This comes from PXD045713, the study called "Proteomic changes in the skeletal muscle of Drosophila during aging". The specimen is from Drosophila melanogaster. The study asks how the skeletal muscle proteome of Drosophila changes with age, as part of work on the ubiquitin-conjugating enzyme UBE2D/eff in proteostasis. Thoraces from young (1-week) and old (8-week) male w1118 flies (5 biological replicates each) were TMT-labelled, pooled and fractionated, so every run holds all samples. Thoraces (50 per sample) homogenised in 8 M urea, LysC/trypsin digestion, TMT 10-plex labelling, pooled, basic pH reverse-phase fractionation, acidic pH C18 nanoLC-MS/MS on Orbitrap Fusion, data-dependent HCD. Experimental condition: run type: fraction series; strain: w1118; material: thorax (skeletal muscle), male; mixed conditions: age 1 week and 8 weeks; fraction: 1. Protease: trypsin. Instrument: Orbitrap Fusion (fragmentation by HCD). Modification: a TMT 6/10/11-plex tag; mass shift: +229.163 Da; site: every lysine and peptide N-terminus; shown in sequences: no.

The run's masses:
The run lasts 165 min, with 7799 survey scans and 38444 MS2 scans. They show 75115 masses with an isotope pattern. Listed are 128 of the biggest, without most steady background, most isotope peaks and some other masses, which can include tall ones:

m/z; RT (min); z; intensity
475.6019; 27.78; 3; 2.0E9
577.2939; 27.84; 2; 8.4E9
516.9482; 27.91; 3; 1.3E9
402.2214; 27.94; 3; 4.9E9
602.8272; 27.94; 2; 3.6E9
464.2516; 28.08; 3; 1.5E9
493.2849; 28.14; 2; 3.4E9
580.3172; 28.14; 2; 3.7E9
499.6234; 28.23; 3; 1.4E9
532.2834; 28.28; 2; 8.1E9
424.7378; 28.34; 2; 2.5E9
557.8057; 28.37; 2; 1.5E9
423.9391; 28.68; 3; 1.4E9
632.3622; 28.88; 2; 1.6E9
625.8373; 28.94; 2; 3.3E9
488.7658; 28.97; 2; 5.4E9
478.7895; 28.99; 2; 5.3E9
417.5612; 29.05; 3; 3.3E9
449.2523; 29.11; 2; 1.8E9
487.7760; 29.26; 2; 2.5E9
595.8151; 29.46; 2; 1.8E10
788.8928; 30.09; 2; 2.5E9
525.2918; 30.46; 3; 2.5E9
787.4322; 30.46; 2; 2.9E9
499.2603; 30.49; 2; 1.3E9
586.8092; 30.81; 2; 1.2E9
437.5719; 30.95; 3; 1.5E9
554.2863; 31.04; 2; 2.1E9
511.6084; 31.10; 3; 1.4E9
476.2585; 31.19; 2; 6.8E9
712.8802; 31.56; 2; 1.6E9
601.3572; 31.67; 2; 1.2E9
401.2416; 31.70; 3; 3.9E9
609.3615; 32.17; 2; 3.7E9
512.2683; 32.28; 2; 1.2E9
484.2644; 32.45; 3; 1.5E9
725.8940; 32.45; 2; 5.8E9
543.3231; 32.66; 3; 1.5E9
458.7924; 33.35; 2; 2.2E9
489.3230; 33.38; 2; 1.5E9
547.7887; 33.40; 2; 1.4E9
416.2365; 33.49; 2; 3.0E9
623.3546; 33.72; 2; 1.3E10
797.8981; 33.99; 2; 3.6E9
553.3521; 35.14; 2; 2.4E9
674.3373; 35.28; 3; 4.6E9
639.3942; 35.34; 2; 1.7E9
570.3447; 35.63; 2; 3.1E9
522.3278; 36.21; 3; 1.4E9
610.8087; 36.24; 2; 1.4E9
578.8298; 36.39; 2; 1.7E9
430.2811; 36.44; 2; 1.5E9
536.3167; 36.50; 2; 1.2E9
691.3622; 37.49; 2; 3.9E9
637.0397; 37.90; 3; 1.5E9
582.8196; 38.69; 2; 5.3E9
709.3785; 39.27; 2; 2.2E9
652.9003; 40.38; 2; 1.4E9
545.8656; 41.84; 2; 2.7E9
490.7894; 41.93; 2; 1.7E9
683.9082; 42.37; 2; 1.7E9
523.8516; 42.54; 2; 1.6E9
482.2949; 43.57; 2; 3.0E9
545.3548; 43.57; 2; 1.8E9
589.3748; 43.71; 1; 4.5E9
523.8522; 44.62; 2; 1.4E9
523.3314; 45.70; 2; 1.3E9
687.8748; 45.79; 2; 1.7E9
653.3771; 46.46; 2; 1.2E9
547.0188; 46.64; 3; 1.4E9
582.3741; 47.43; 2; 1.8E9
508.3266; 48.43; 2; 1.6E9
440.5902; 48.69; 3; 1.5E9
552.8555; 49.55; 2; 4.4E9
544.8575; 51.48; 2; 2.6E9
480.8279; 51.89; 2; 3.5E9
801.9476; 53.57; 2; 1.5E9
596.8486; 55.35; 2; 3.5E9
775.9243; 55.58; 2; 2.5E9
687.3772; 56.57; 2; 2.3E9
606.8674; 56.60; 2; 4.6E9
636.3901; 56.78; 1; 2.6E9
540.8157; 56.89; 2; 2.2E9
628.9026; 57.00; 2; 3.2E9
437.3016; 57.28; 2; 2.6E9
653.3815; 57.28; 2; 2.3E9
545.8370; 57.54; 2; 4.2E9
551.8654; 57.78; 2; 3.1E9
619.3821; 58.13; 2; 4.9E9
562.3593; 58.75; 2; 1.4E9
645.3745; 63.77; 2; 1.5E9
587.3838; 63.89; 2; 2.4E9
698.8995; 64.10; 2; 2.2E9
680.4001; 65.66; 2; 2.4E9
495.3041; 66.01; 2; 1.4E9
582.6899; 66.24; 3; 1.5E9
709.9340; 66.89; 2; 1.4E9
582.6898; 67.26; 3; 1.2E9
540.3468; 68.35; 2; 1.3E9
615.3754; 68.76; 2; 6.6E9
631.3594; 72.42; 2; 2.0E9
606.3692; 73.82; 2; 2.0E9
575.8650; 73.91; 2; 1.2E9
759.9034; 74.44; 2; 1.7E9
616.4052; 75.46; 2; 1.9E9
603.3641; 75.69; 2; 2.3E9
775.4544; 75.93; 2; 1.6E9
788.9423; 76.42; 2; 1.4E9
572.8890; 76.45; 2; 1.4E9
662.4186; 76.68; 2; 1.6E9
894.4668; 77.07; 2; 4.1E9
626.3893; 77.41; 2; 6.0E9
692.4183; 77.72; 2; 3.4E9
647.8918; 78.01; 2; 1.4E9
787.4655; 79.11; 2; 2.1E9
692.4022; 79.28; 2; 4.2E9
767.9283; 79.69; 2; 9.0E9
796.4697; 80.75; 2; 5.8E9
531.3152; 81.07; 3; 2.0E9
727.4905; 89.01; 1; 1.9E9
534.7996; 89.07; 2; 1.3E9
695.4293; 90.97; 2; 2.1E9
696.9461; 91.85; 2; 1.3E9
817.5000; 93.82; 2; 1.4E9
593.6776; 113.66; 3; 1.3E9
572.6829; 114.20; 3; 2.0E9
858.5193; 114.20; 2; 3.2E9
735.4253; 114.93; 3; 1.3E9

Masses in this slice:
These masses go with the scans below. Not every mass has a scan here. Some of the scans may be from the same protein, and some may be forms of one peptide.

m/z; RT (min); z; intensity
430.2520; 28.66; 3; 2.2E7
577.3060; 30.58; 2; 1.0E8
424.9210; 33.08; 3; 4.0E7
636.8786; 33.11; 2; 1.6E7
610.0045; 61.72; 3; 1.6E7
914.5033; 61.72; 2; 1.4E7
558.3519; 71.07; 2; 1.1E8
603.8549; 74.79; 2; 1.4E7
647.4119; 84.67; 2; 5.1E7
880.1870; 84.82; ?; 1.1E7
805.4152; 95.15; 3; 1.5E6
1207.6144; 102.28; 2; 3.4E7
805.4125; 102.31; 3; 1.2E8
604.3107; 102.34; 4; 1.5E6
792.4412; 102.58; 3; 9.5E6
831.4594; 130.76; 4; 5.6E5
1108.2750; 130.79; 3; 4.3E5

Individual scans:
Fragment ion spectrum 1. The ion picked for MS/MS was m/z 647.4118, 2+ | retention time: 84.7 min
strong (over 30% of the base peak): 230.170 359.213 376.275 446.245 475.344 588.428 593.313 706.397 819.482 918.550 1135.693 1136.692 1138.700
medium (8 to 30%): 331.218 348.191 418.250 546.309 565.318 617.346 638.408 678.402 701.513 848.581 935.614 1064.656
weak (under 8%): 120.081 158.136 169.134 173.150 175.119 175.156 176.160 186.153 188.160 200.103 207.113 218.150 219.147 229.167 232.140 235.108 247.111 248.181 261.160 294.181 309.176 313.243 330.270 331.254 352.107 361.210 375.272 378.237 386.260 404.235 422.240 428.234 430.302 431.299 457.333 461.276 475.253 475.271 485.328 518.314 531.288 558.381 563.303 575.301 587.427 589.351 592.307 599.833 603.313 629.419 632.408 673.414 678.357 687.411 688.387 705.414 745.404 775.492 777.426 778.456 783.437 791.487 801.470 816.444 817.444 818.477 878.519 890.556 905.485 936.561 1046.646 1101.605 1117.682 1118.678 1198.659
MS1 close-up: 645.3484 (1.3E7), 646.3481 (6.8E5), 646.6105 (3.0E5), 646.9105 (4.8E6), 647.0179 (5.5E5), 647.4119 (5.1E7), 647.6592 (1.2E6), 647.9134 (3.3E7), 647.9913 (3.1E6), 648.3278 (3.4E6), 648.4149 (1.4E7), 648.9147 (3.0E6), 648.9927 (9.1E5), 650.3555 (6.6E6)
Peaks accounted for:
y1 +K 376.275
y2 +V 475.344
y3 +L 588.428
y4 +I 701.513
y5 +F 848.581
y6 +S 935.614
b1 +E 359.213
b2 +S 446.245
b3 +F 593.313
b4 +I 706.397
b5 +L 819.482
b6 +V 918.550
y2-H2O 457.333
b2-H2O 428.234
b3-H2O 575.301
b4-H2O 688.387
b5-H2O 801.470
a1 331.218
a2 418.250
a3 565.318
a4 678.402
a5 791.487
a6 890.556
parent-H2O 2+ 638.408
internal SF-CO 207.113
internal SF 235.108
internal FI 261.160
internal SFI 348.191
internal SFIL 461.276
Imm-F 120.081
tag ion 230.170
ID: ESFILVK
P(correct): 99%

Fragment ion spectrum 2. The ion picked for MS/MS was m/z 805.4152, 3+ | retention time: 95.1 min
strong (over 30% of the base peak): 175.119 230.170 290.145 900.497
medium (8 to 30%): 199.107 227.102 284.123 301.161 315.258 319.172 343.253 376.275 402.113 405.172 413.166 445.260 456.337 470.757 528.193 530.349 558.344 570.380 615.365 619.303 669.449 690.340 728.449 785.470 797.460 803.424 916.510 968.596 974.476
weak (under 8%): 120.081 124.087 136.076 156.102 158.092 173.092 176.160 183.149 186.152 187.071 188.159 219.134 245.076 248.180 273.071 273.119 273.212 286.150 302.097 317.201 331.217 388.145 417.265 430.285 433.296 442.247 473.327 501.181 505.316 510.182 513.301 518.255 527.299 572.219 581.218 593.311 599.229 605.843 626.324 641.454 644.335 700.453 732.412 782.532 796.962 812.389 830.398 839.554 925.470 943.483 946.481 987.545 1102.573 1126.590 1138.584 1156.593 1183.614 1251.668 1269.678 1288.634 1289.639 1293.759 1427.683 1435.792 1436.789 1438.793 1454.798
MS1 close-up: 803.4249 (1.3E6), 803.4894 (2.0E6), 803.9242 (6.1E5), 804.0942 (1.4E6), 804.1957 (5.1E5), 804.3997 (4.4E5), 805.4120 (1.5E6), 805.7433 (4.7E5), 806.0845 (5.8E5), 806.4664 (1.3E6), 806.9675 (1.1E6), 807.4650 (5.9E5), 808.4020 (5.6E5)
Peaks accounted for:
y1 +R 175.119
y2 +D 290.145
y3 +D 405.172
y4 +I 518.255
y5 +T 619.303
y6 +A 690.340
y7 +I 803.424
y8 +L 916.510
y9 +A 987.545
y10 +D 1102.573
y12 +GE 1288.634
b1 +S 317.201
b2 +Q 445.260
b3 +I 558.344
b4 +G 615.365
b5 +L 728.449
b6 +G 785.470
b7 +D 900.497
b9 +PE 1126.590
b10 +G 1183.614
b12 +ED 1427.683
y1-NH3 158.092
y2-NH3 273.119
y3-NH3 388.145
a2 417.265
a3 530.349
a5 700.453
internal AT 173.092
internal EG 187.071
internal PE-CO 199.107
internal PE 227.102
internal ED 245.076
internal PEG 284.123
internal GED 302.097
internal PEGE 413.166
internal PEGED 528.193
internal PEGEDA 599.229
tag ion 230.170
y12 M+1 1289.639
ID: SQIGLGDPEGEDALIATIDDR
P(correct): 99%

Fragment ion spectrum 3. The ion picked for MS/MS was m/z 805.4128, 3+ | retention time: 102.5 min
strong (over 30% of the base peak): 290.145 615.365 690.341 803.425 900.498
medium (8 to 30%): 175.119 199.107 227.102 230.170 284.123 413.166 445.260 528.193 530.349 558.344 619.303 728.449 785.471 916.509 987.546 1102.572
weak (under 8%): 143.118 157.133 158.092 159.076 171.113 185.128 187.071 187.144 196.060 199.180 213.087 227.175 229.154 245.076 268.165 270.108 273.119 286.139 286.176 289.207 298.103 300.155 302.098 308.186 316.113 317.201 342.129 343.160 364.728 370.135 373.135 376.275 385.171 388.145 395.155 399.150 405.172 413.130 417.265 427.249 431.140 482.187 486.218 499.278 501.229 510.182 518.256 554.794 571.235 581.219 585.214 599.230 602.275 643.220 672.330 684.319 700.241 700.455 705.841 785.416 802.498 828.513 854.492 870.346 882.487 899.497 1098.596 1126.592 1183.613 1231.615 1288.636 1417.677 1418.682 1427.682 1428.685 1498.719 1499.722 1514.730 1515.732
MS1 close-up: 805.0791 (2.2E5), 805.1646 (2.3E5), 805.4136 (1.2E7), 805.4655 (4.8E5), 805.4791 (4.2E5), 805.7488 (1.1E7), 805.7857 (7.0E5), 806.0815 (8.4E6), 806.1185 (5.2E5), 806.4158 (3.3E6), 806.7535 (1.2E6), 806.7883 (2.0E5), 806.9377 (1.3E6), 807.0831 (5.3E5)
Same precursor as scan 2, but 7 min later. Recurring here: scan 2's y4, y5, y6, y7, y8, y9, y10 and y12.
Peaks accounted for:
y1 +R 175.119
y2 +D 290.145
y3 +D 405.172
y4 +I 518.256
y5 +T 619.303
y6 +A 690.341
y7 +I 803.425
y8 +L 916.509
y9 +A 987.546
y10 +D 1102.572
y11 +E 1231.615
y12 +G 1288.636
y13 +E 1417.677
y14 +P 1514.730
b1 +S 317.201
b2 +Q 445.260
b3 +I 558.344
b4 +G 615.365
b5 +L 728.449
b6 +G 785.471
b7 +D 900.498
b9 +PE 1126.592
b10 +G 1183.613
b12 +ED 1427.682
b13 +A 1498.719
y1-NH3 158.092
y2-NH3 273.119
y3-NH3 388.145
y4-NH3 501.229
y5-NH3 602.275
y6-H2O 672.330
y7-H2O 785.416
b2-H2O 427.249
b7-H2O 882.487
a1 289.207
a2 417.265
a3 530.349
a5 700.455
a9 1098.596
internal IG-CO 143.118
internal AL-CO 157.133
internal EG-CO 159.076
internal IG 171.113
internal AL 185.128
internal EG 187.071
internal PE-CO 199.107
internal LI-CO 199.180
internal DP 213.087
internal PE 227.102
internal LI 227.175
internal ED 245.076
internal IAT-H2O 268.165
internal GDP 270.108
internal PEG 284.123
internal LGD 286.139
internal IAT 286.176
internal EGE-H2O 298.103
internal DAL 300.155
internal GED 302.098
internal EGE 316.113
internal DPE 342.129
internal GLGD 343.160
internal GEDA 373.135
internal GDPE 399.150
internal PEGE 413.166
internal EGED 431.140
internal PEGED 528.193
internal PEGEDA 599.230
tag ion 230.170
y13 M+1 1418.682
b12 M+1 1428.685
b13 M+1 1499.722
y14 M+1 1515.732
ID: SQIGLGDPEGEDALIATIDDR
P(correct): 99%

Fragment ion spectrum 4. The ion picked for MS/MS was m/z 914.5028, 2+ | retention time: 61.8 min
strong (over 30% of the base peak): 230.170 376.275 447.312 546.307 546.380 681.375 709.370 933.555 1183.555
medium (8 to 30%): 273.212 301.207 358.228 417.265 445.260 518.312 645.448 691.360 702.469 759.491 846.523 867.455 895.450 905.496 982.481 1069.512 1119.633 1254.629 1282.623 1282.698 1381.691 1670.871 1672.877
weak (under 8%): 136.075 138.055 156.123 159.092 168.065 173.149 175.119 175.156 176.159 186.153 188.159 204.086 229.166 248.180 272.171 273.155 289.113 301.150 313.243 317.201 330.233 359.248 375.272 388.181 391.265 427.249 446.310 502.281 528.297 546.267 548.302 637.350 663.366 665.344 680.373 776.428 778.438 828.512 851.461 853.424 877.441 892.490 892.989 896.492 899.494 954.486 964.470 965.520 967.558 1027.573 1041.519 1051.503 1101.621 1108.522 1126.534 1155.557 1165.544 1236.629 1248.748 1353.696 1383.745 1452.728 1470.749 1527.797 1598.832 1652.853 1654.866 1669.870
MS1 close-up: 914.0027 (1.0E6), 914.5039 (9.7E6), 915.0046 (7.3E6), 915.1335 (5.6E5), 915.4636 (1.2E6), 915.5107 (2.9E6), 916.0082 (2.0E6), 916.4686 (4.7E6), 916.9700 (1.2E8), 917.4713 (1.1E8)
Peaks accounted for:
y1 +K 376.275
y2 +A 447.312
y3 +V 546.380
y4 +V 645.448
y5 +G 702.469
y6 +G 759.491
y7 +S 846.523
y8 +S 933.555
y9 +W 1119.633
y10 +Y 1282.698
y11 +T 1383.745
y13 +GS 1527.797
b1 +A 301.207
b2 +G 358.228
b3 +S 445.260
b4 +T 546.307
b5 +Y 709.370
b6 +W 895.450
b7 +S 982.481
b8 +S 1069.512
b9 +G 1126.534
b10 +G 1183.555
b11 +V 1282.623
b12 +V 1381.691
b13 +A 1452.728
y1-NH3 359.248
y7-H2O 828.512
y9-H2O 1101.621
b3-H2O 427.249
b4-H2O 528.297
b5-H2O 691.360
b6-H2O 877.441
b7-H2O 964.470
b8-H2O 1051.503
b9-H2O 1108.522
b10-H2O 1165.544
a1 273.212
a2 330.233
a3 417.265
a4 518.312
a5 681.375
a6 867.455
a7 954.486
a8 1041.519
a10 1155.557
a11 1254.629
a12 1353.696
parent-H2O 2+ 905.496
internal SSGG 289.113
internal SGGV 301.150
Imm-Y 136.075
Imm-W 159.092
tag ion 230.170
ID: AGSTYWSSGGVVAK
P(correct): 99%

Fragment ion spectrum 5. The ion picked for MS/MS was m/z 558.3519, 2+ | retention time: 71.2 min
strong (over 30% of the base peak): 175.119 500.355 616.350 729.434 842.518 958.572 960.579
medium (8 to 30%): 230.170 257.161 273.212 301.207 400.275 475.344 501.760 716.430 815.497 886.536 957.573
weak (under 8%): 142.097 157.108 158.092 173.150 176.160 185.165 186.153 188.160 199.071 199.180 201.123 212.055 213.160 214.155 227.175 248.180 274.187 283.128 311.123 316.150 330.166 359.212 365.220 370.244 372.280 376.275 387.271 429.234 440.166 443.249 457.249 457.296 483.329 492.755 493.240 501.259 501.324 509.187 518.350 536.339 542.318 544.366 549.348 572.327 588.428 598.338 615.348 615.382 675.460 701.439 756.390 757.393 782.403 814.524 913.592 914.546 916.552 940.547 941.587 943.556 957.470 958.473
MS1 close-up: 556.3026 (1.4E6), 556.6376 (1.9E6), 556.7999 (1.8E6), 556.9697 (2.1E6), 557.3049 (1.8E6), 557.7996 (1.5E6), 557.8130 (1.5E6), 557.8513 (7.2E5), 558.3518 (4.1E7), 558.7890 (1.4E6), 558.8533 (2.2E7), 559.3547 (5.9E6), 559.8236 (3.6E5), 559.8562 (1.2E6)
Peaks accounted for:
y1 +R 175.119
y2 +V 274.187
y3 +L 387.271
y4 +L 500.355
y5 +D 615.382
y6 +T 716.430
y7 +V 815.497
b1 +A 301.207
b2 +V 400.275
b3 +T 501.324
b4 +D 616.350
b5 +L 729.434
b6 +L 842.518
b7 +V 941.587
y1-H2O 157.108
y1-NH3 158.092
y2-NH3 257.161
y3-NH3 370.244
y4-NH3 483.329
b4-H2O 598.338
a1 273.212
a2 372.280
a5 701.439
a6 814.524
a7 913.592
parent-H2O 2+ 549.348
internal LV-CO 185.165
internal LL-CO 199.180
internal VT 201.123
internal LV 213.160
internal LL 227.175
internal VTD 316.150
internal TDL 330.166
internal VTDL 429.234
internal TDLL 443.249
tag ion 230.170
ID: AVTDLLVR
P(correct): 99%

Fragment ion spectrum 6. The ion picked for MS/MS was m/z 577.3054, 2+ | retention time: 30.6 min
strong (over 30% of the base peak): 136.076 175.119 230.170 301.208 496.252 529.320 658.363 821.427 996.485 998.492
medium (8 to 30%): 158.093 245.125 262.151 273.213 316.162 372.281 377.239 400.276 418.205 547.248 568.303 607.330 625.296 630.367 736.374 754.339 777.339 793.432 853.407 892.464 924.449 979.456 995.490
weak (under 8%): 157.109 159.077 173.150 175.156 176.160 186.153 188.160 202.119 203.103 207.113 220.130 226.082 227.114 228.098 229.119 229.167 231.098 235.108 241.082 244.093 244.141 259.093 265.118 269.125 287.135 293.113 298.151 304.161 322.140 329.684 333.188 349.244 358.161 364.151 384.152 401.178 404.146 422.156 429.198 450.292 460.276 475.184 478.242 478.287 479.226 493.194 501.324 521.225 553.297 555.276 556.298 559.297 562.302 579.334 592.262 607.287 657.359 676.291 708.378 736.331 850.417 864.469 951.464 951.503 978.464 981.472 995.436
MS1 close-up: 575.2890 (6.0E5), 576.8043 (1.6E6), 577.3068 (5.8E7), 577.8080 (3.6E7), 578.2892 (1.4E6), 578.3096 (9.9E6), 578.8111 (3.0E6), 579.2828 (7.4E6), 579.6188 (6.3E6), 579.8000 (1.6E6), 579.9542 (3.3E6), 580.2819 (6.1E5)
Peaks accounted for:
y1 +R 175.119
y2 +S 262.151
y3 +A 333.188
y4 +Y 496.252
y5 +E 625.296
y6 +E 754.339
y7 +V 853.407
b1 +A 301.208
b2 +V 400.276
b3 +E 529.320
b4 +E 658.363
b5 +Y 821.427
b6 +A 892.464
y1-H2O 157.109
y1-NH3 158.093
y2-H2O 244.141
y2-NH3 245.125
y3-NH3 316.162
y4-H2O 478.242
y4-NH3 479.226
y5-H2O 607.287
y6-H2O 736.331
y7-H2O 2+ 418.205
a1 273.213
a2 372.281
a3 501.324
a4 630.367
a5 793.432
a6 864.469
parent-H2O 2+ 568.303
internal AS 159.077
internal YA-CO 207.113
internal VE 229.119
internal EE-CO 231.098
internal YA 235.108
internal EE-H2O 241.082
internal EE 259.093
internal EY-CO 265.118
internal EY 293.113
internal YAS 322.140
internal VEE 358.161
internal EYA 364.151
internal EEY-H2O 404.146
internal EEY 422.156
internal EEYA 493.194
internal VEEY 521.225
Imm-Y 136.076
tag ion 230.170
ID: AVEEYASR
P(correct): 99%
Looks chimeric with: FTEENER, charge 2, m/z 577.29; its peaks: y2 304.161, b2 478.287, y4 547.248, b3 607.330, y5 676.291, b4 736.374, y6 777.339, b5 850.417, b6 979.456

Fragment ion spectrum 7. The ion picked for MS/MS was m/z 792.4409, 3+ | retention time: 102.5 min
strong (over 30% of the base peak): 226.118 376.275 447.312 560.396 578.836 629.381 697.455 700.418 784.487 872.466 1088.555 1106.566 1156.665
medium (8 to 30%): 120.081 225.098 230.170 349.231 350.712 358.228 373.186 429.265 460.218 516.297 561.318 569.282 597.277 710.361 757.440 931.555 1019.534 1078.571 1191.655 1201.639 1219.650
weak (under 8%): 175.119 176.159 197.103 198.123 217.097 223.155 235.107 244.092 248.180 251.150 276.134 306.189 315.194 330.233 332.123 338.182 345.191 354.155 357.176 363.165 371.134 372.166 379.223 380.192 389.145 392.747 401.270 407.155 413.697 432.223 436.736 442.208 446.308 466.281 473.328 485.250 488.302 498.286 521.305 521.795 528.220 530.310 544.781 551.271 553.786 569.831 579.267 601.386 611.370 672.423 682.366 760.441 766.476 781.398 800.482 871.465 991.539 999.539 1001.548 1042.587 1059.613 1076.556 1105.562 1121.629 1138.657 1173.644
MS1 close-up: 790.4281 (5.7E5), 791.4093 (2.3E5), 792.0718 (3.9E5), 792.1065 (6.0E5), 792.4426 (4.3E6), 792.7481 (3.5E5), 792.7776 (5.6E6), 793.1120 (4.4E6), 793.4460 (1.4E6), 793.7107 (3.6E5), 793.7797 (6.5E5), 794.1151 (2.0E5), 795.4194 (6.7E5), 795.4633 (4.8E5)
Peaks accounted for:
y1 +K 376.275
y2 +A 447.312
y3 +I 560.396
y4 +H 697.455
y4 2+ 349.231
y5 +S 784.487
y5 2+ 392.747
y6 +F 931.555
y6 2+ 466.281
y7 +Q 1059.613
y7 2+ 530.310
y8 +P 1156.665
y8 2+ 578.836
b1 +Q 358.228
b2 +A 429.265
b3 +S 516.297
b4 +L 629.381
b5 +A 700.418
b6 +G 757.440
b7 +D 872.466
b8 +F 1019.534
b9 +S 1106.566
b10 +I 1219.650
y5-H2O 766.476
y7-NH3 1042.587
y7-H2O 2+ 521.305
y7-NH3 2+ 521.795
y8-H2O 1138.657
y8-H2O 2+ 569.831
b3-H2O 498.286
b4-H2O 611.370
b9-H2O 1088.555
b10-H2O 1201.639
a1 330.233
a2 401.270
a3 488.302
a4 601.386
a5 672.423
a8 991.539
a9 1078.571
a10 1191.655
internal SH-CO 197.103
internal PQ-CO 198.123
internal FS-H2O 217.097
internal HI-CO 223.155
internal SH 225.098
internal PQ 226.118
internal FS 235.107
internal AGD 244.092
internal HI 251.150
internal QF 276.134
internal SHI 338.182
internal FSH-H2O 354.155
internal LAGD 357.176
internal QFS 363.165
internal FSH 372.166
internal PQF 373.186
internal GDFS 407.155
internal PQFS 460.218
internal FSHI 485.250
internal PQFSH 597.277
internal PQFSHI 710.361
Imm-F 120.081
tag ion 230.170
ID: QASLAGDFSIPQFSHIAK
P(correct): 99%

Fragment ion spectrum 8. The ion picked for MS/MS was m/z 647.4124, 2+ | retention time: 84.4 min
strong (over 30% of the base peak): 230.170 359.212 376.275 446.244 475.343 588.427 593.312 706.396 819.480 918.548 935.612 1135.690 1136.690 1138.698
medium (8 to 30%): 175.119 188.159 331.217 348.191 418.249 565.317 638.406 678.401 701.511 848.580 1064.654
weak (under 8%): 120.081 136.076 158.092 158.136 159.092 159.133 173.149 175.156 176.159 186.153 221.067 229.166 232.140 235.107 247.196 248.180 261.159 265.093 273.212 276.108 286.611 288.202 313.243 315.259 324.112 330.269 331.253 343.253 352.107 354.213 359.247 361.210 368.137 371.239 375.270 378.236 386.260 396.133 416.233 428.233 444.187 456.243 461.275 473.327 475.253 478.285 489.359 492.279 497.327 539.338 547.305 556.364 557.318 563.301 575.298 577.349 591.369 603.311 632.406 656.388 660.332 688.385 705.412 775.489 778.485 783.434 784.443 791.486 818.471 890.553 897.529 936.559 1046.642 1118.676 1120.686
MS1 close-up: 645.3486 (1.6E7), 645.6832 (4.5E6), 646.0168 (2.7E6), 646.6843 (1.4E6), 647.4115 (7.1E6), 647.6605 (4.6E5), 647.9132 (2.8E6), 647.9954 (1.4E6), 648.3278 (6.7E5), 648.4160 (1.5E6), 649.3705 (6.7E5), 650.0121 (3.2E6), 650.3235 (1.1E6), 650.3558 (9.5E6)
The same precursor as scan 1 and at about the same time. Shared peaks include that scan's b5, b6, y1, y2, y3, y4, y5 and y6.
Peaks accounted for:
y1 +K 376.275
y2 +V 475.343
y3 +L 588.427
y4 +I 701.511
y5 +F 848.580
y6 +S 935.612
b1 +E 359.212
b2 +S 446.244
b3 +F 593.312
b4 +I 706.396
b5 +L 819.480
b6 +V 918.548
y1-NH3 359.247
b2-H2O 428.233
b3-H2O 575.298
b4-H2O 688.385
a1 331.217
a2 418.249
a3 565.317
a4 678.401
a5 791.486
a6 890.553
parent-H2O 2+ 638.406
internal SF 235.107
internal FI 261.159
internal SFI 348.191
internal SFIL 461.275
Imm-F 120.081
tag ion 230.170
ID: ESFILVK
P(correct): 99%

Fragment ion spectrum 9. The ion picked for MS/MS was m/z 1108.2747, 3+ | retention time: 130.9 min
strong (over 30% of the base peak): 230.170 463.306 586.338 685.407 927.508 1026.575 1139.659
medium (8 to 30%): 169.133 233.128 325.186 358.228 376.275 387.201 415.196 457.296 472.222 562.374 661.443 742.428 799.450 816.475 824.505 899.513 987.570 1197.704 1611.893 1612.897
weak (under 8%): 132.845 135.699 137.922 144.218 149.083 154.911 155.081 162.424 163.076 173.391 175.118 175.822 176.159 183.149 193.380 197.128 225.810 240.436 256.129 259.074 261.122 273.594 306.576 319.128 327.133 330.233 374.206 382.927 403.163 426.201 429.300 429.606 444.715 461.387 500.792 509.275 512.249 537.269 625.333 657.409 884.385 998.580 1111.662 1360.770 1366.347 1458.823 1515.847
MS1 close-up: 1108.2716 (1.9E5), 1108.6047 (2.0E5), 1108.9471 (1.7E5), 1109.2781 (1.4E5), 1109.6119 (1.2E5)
Peaks accounted for:
y1 +K 376.275
y2 +S 463.306
y3 +V 562.374
y4 +V 661.443
y5 +Y 824.505
y6 +Y 987.570
y8 +PI 1197.704
y9 +Y 1360.770
y12 +PGP 1611.893
b1 +Q 358.228
b2 +V 457.296
b3 +E 586.338
b4 +V 685.407
b5 +G 742.428
b6 +G 799.450
b7 +Q 927.508
b8 +V 1026.575
b9 +L 1139.659
a1 330.233
a2 429.300
a4 657.409
a7 899.513
a8 998.580
a9 1111.662
internal PG 155.081
internal PV-CO 169.133
internal PV 197.128
internal PY-CO 233.128
internal TPG 256.129
internal PY 261.122
internal PVQ 325.186
internal YY 327.133
internal YPI 374.206
internal M(ox)TPG 403.163
internal PGPY 415.196
internal YYV 426.201
internal PVQM(ox) 472.222
internal PGPYP 512.249
internal YPIY 537.269
internal PGPYPI 625.333
tag ion 230.170
y12 M+1 1612.897
ID: QVEVGGQVLPVQM(ox)TPGPYPIYYVVSK
P(correct): 99%

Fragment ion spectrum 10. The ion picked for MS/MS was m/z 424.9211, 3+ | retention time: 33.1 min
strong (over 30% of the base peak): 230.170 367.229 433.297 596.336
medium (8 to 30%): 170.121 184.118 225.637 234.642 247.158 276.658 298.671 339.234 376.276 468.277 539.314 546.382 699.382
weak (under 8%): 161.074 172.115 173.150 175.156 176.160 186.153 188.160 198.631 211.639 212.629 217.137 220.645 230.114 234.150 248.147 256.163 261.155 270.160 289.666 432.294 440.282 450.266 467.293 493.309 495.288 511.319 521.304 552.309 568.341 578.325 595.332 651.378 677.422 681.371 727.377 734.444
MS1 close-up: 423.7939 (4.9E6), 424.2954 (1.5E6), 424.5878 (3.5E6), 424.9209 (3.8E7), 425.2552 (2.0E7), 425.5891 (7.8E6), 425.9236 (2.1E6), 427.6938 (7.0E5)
Peaks accounted for:
y1 +K 376.276
y2 +G 433.297
y3 +L 546.382
y4 +M 677.422
y5 +G 734.444
b1 +H 367.229
b1 2+ 184.118
b2 +T 468.277
b2 2+ 234.642
b3 +A 539.314
b3 2+ 270.160
b4 +G 596.336
b4 2+ 298.671
b5 +M 727.377
b2-H2O 450.266
b2-H2O 2+ 225.637
b3-H2O 521.304
b3-H2O 2+ 261.155
b4-H2O 578.325
b4-H2O 2+ 289.666
a1 339.234
a2 440.282
a3 511.319
a4 568.341
a5 699.382
internal TAG 230.114
tag ion 230.170
ID: HTAGMLGK
P(correct): 99%

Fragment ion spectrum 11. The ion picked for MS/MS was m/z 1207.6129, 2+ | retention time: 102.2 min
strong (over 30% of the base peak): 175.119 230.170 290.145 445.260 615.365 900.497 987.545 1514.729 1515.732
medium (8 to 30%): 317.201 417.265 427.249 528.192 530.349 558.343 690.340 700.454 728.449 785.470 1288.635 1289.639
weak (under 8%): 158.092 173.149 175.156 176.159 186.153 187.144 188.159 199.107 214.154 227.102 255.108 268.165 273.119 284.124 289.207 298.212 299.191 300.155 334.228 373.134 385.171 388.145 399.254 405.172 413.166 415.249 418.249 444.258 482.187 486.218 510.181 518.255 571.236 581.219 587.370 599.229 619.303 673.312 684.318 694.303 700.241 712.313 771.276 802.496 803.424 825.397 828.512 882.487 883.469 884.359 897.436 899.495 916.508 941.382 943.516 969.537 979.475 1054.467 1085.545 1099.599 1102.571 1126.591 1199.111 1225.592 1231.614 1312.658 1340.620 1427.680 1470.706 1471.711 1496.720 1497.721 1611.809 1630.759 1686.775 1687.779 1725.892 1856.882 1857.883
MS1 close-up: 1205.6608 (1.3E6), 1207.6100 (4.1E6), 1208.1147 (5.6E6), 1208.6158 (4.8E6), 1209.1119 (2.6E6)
Same neutral mass as scan 3, at another charge and at about the same time. Recurring here: scan 3's y6, y7, y8, y9, y10, y11, y12 and y14.
Peaks accounted for:
y1 +R 175.119
y2 +D 290.145
y3 +D 405.172
y4 +I 518.255
y5 +T 619.303
y6 +A 690.340
y7 +I 803.424
y8 +L 916.508
y9 +A 987.545
y10 +D 1102.571
y11 +E 1231.614
y12 +G 1288.635
y14 +PE 1514.729
y16 +GD 1686.775
y18 +GL 1856.882
b1 +S 317.201
b2 +Q 445.260
b3 +I 558.343
b4 +G 615.365
b5 +L 728.449
b6 +G 785.470
b7 +D 900.497
b9 +PE 1126.591
b11 +GE 1312.658
b12 +D 1427.680
b14 +AL 1611.809
y1-NH3 158.092
y2-NH3 273.119
y3-NH3 388.145
y6-NH3 673.312
y9-H2O 969.537
y10-NH3 1085.545
y14-H2O 1496.720
b2-H2O 427.249
b7-H2O 882.487
b7-NH3 883.469
a1 289.207
a2 417.265
a3 530.349
a4 587.370
a5 700.454
parent-NH3 2+ 1199.111
internal PE-CO 199.107
internal PE 227.102
internal PEG 284.124
internal ALI 298.212
internal DAL 300.155
internal GEDA 373.134
internal PEGE 413.166
internal PEGED 528.192
internal PEGEDA 599.229
tag ion 230.170
y12 M+1 1289.639
y14-H2O M+1 1497.721
y14 M+1 1515.732
y16 M+1 1687.779
y18 M+1 1857.883
ID: SQIGLGDPEGEDALIATIDDR
P(correct): 99%

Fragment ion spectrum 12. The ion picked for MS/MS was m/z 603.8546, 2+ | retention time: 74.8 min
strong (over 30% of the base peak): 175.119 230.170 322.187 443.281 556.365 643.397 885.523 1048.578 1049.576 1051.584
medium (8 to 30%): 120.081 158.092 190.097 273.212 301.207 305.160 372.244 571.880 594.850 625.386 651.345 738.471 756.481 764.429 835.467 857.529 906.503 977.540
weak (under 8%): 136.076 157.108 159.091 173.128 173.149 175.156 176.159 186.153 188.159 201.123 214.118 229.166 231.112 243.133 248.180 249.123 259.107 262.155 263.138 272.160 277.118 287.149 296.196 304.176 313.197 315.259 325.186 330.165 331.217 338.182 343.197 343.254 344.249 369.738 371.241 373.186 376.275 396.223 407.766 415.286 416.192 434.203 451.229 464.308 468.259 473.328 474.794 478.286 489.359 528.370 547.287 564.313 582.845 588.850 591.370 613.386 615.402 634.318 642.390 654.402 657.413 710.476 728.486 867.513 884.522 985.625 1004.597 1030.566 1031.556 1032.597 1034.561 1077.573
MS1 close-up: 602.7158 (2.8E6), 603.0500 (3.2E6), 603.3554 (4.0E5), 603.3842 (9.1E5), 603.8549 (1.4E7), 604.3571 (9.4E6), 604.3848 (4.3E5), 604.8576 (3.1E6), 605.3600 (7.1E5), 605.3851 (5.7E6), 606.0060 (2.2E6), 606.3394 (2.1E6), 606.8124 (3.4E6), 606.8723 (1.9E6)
Peaks accounted for:
y1 +R 175.119
y2 +F 322.187
y3 +E 451.229
y4 +L 564.313
y5 +S 651.345
y6 +L 764.429
y7 +A 835.467
y8 +A 906.503
b1 +A 301.207
b2 +A 372.244
b3 +A 443.281
b4 +L 556.365
b5 +S 643.397
b6 +L 756.481
b7 +E 885.523
b8 +F 1032.597
y1-H2O 157.108
y1-NH3 158.092
y2-H2O 304.176
y2-NH3 305.160
y3-NH3 434.203
y4-NH3 547.287
y5-NH3 634.318
b5-H2O 625.386
b6-H2O 738.471
b7-H2O 867.513
a1 273.212
a2 344.249
a3 415.286
a4 528.370
a5 615.402
a6 728.486
a7 857.529
a8 1004.597
parent-H2O 2+ 594.850
internal LS-CO 173.128
internal LS 201.123
internal LE 243.133
internal EF-CO 249.123
internal EF-H2O 259.107
internal ALS 272.160
internal EF 277.118
internal SLE 330.165
internal AALS 343.197
Imm-F 120.081
tag ion 230.170
ID: AAALSLEFR
P(correct): 99%

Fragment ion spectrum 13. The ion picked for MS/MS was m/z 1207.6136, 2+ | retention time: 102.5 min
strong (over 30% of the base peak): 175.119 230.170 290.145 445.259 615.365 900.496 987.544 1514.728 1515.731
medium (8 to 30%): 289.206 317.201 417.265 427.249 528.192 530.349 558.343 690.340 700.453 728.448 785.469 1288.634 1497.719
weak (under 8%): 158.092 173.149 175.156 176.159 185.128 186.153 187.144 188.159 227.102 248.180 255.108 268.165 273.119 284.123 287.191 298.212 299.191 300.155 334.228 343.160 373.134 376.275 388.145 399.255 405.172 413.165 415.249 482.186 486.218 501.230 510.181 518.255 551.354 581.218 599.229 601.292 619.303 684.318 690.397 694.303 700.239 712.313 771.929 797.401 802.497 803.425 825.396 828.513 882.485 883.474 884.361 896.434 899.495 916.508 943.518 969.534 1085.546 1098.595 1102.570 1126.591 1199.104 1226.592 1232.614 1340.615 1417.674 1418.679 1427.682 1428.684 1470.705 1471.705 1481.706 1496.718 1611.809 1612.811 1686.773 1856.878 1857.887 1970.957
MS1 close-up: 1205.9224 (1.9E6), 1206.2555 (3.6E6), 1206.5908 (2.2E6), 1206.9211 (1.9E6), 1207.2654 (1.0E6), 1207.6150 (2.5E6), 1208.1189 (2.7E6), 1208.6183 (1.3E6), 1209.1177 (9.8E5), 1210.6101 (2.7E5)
The same precursor as scan 11 and at about the same time. The peaks in common include that scan's y7, y8, y9, y10, y12, y14, y16 and y18.
Peaks accounted for:
y1 +R 175.119
y2 +D 290.145
y3 +D 405.172
y4 +I 518.255
y5 +T 619.303
y6 +A 690.340
y7 +I 803.425
y8 +L 916.508
y9 +A 987.544
y10 +D 1102.570
y12 +GE 1288.634
y13 +E 1417.674
y14 +P 1514.728
y16 +GD 1686.773
y18 +GL 1856.878
b1 +S 317.201
b2 +Q 445.259
b3 +I 558.343
b4 +G 615.365
b5 +L 728.448
b6 +G 785.469
b7 +D 900.496
b9 +PE 1126.591
b12 +GED 1427.682
b14 +AL 1611.809
y1-NH3 158.092
y2-NH3 273.119
y3-NH3 388.145
y4-NH3 501.230
y5-H2O 601.292
y9-H2O 969.534
y10-NH3 1085.546
y14-H2O 1496.718
b2-H2O 427.249
b7-H2O 882.485
b7-NH3 883.474
a1 289.206
a2 417.265
a3 530.349
a5 700.453
a9 1098.595
parent-NH3 2+ 1199.104
internal AL 185.128
internal PE 227.102
internal PEG 284.123
internal ALI 298.212
internal DAL 300.155
internal GLGD 343.160
internal GEDA 373.134
internal PEGE 413.165
internal PEGED 528.192
internal PEGEDA 599.229
tag ion 230.170
y13 M+1 1418.679
b12 M+1 1428.684
y14-H2O M+1 1497.719
y14 M+1 1515.731
b14 M+1 1612.811
y18 M+1 1857.887
ID: SQIGLGDPEGEDALIATIDDR
P(correct): 99%

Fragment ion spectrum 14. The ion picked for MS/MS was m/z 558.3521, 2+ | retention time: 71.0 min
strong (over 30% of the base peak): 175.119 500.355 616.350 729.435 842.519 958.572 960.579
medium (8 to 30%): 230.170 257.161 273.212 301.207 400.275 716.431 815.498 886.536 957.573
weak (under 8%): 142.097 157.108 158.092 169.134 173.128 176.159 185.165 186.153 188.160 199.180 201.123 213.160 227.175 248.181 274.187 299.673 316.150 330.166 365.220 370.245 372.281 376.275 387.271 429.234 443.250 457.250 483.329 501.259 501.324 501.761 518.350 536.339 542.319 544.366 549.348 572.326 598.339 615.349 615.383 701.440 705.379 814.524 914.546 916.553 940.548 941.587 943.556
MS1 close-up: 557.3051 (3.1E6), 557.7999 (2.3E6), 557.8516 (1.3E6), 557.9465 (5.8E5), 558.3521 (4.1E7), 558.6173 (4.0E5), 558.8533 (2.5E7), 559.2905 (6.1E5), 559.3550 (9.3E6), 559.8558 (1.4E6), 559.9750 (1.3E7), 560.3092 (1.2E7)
The same precursor as scan 5 and at about the same time. The peaks in common include scan 5's b7, y1, y2, y3, y4, y5, y6 and y7.
Peaks accounted for:
y1 +R 175.119
y2 +V 274.187
y3 +L 387.271
y4 +L 500.355
y5 +D 615.383
y6 +T 716.431
y7 +V 815.498
b1 +A 301.207
b2 +V 400.275
b3 +T 501.324
b4 +D 616.350
b5 +L 729.435
b6 +L 842.519
b7 +V 941.587
y1-H2O 157.108
y1-NH3 158.092
y2-NH3 257.161
y3-NH3 370.245
y4-NH3 483.329
b4-H2O 598.339
a1 273.212
a2 372.281
a5 701.440
a6 814.524
parent-H2O 2+ 549.348
internal VT-CO 173.128
internal LV-CO 185.165
internal LL-CO 199.180
internal VT 201.123
internal LV 213.160
internal LL 227.175
internal VTD 316.150
internal TDL 330.166
internal VTDL 429.234
internal TDLL 443.250
tag ion 230.170
ID: AVTDLLVR
P(correct): 99%

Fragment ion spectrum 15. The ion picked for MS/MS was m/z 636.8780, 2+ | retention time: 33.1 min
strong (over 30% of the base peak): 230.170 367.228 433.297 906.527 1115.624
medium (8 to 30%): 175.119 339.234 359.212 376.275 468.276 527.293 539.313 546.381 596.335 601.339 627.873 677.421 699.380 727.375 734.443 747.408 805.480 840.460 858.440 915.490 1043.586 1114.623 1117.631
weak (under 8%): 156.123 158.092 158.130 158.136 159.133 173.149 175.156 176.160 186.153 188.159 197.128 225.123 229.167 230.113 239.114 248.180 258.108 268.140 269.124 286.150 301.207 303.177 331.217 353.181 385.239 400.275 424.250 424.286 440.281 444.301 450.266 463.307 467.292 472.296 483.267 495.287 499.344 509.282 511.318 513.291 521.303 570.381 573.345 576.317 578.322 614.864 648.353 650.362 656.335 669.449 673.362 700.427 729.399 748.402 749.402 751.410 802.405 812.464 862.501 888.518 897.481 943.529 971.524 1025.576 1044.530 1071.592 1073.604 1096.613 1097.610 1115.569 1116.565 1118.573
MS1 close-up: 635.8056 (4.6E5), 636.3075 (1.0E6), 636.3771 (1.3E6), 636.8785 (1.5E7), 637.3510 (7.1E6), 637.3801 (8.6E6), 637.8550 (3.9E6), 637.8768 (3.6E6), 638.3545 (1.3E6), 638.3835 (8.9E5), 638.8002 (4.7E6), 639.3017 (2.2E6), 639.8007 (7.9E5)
Same neutral mass as scan 10, at another charge and at about the same time. Recurring here: that scan's b3, b4, b5, y1, y2, y3, y4 and y5.
Peaks accounted for:
y1 +K 376.275
y2 +G 433.297
y3 +L 546.381
y4 +M 677.421
y5 +G 734.443
y6 +A 805.480
y7 +T 906.527
b1 +H 367.228
b2 +T 468.276
b3 +A 539.313
b4 +G 596.335
b5 +M 727.375
b6 +L 840.460
b7 +G 897.481
y5-NH3 2+ 359.212
y7-H2O 888.518
b2-H2O 450.266
b3-H2O 521.303
b4-H2O 578.322
a1 339.234
a2 440.281
a3 511.318
a5 699.380
a6 812.464
parent-H2O 2+ 627.873
internal TAG 230.113
tag ion 230.170
ID: HTAGMLGK
P(correct): 99%

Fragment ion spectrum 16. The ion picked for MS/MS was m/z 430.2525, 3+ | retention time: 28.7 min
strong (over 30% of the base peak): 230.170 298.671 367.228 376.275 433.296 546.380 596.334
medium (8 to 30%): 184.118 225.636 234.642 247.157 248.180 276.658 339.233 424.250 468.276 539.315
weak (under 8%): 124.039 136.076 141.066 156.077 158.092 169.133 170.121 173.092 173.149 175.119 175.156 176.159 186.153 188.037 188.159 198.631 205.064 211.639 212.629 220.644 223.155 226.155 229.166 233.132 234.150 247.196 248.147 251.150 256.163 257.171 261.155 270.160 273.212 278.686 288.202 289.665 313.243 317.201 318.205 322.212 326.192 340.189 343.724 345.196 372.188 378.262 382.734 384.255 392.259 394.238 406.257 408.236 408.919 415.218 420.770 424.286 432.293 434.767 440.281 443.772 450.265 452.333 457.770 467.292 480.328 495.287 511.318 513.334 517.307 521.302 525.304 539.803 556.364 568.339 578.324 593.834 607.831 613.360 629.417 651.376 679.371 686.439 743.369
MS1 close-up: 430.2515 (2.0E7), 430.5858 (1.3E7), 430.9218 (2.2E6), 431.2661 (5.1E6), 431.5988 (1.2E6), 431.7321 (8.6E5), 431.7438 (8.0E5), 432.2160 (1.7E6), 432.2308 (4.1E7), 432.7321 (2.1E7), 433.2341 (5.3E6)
Compared with scan 10, the neutral mass is about 15.99 Da heavier. Shared peaks include scan 10's b2 2+, b3, b3 2+, b4, b4 2+, y1, y2 and y3. Shifted by that mass: that scan's b5 to 743.369.
Peaks accounted for:
y1 +K 376.275
y2 +G 433.296
y3 +L 546.380
b1 +H 367.228
b1 2+ 184.118
b2 +T 468.276
b2 2+ 234.642
b3 +A 539.315
b3 2+ 270.160
b4 +G 596.334
b4 2+ 298.671
b5 +M(ox) 743.369
b5 2+ 372.188
y4-CH4SO 629.417
y5-CH4SO 686.439
b2-H2O 450.265
b2-H2O 2+ 225.636
b3-H2O 521.302
b3-H2O 2+ 261.155
b4-H2O 578.324
b4-H2O 2+ 289.665
b5-CH4SO 679.371
a1 339.233
a2 440.281
a3 511.318
a4 568.339
parent-CH4SO 3+ 408.919
parent-H2O 3+ 424.250
internal TA 173.092
internal GM(ox) 205.064
tag ion 230.170
ID: HTAGM(ox)LGK
P(correct): 99%

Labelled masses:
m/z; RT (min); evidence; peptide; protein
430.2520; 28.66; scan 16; HTAGM(ox)LGK; CG7766
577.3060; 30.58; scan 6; AVEEYASR; CG7766
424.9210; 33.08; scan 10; HTAGMLGK; CG7766
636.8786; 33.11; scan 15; HTAGMLGK; CG7766
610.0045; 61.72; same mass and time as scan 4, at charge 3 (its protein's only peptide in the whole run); AGSTYWSSGGVVAK; alphaTry (rests on one peptide)
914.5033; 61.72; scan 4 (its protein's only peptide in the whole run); AGSTYWSSGGVVAK; alphaTry (rests on one peptide)
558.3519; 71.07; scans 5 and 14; AVTDLLVR; CG7766
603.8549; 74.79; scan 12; AAALSLEFR; Uncharacterized protein, isoform G (A0A6H2EDG9)
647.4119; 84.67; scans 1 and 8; ESFILVK; Uncharacterized protein, isoform G (A0A6H2EDG9)
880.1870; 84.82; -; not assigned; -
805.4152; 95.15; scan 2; SQIGLGDPEGEDALIATIDDR; CG7766
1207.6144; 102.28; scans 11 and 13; SQIGLGDPEGEDALIATIDDR; CG7766
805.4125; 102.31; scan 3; SQIGLGDPEGEDALIATIDDR; CG7766
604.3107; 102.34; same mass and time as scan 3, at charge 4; SQIGLGDPEGEDALIATIDDR; CG7766
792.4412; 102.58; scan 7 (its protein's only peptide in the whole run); QASLAGDFSIPQFSHIAK; Phospholipid-transporting ATPase (Q9VK06) (rests on one peptide)
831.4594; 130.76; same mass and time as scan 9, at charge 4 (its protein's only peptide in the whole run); QVEVGGQVLPVQM(ox)TPGPYPIYYVVSK; Uncharacterized protein, isoform A (A1Z9V4) (rests on one peptide)
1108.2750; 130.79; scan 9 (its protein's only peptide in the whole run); QVEVGGQVLPVQM(ox)TPGPYPIYYVVSK; Uncharacterized protein, isoform A (A1Z9V4) (rests on one peptide)

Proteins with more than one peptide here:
- Scans 1, 8 and 12: 2 peptides of Uncharacterized protein, isoform G (Dmel\CG12065, A0A6H2EDG9). These scans cover residues 137-145 and 661-667 of its 706 residues.
- Scans 2, 3, 5, 6, 10, 11, 13, 14, 15 and 16: 4 peptides of Probable phosphorylase b kinase regulatory subunit alpha (CG7766, Q9W391). These scans cover residues 347-354, 871-878, 886-893 and 1033-1053 of its 1247 residues.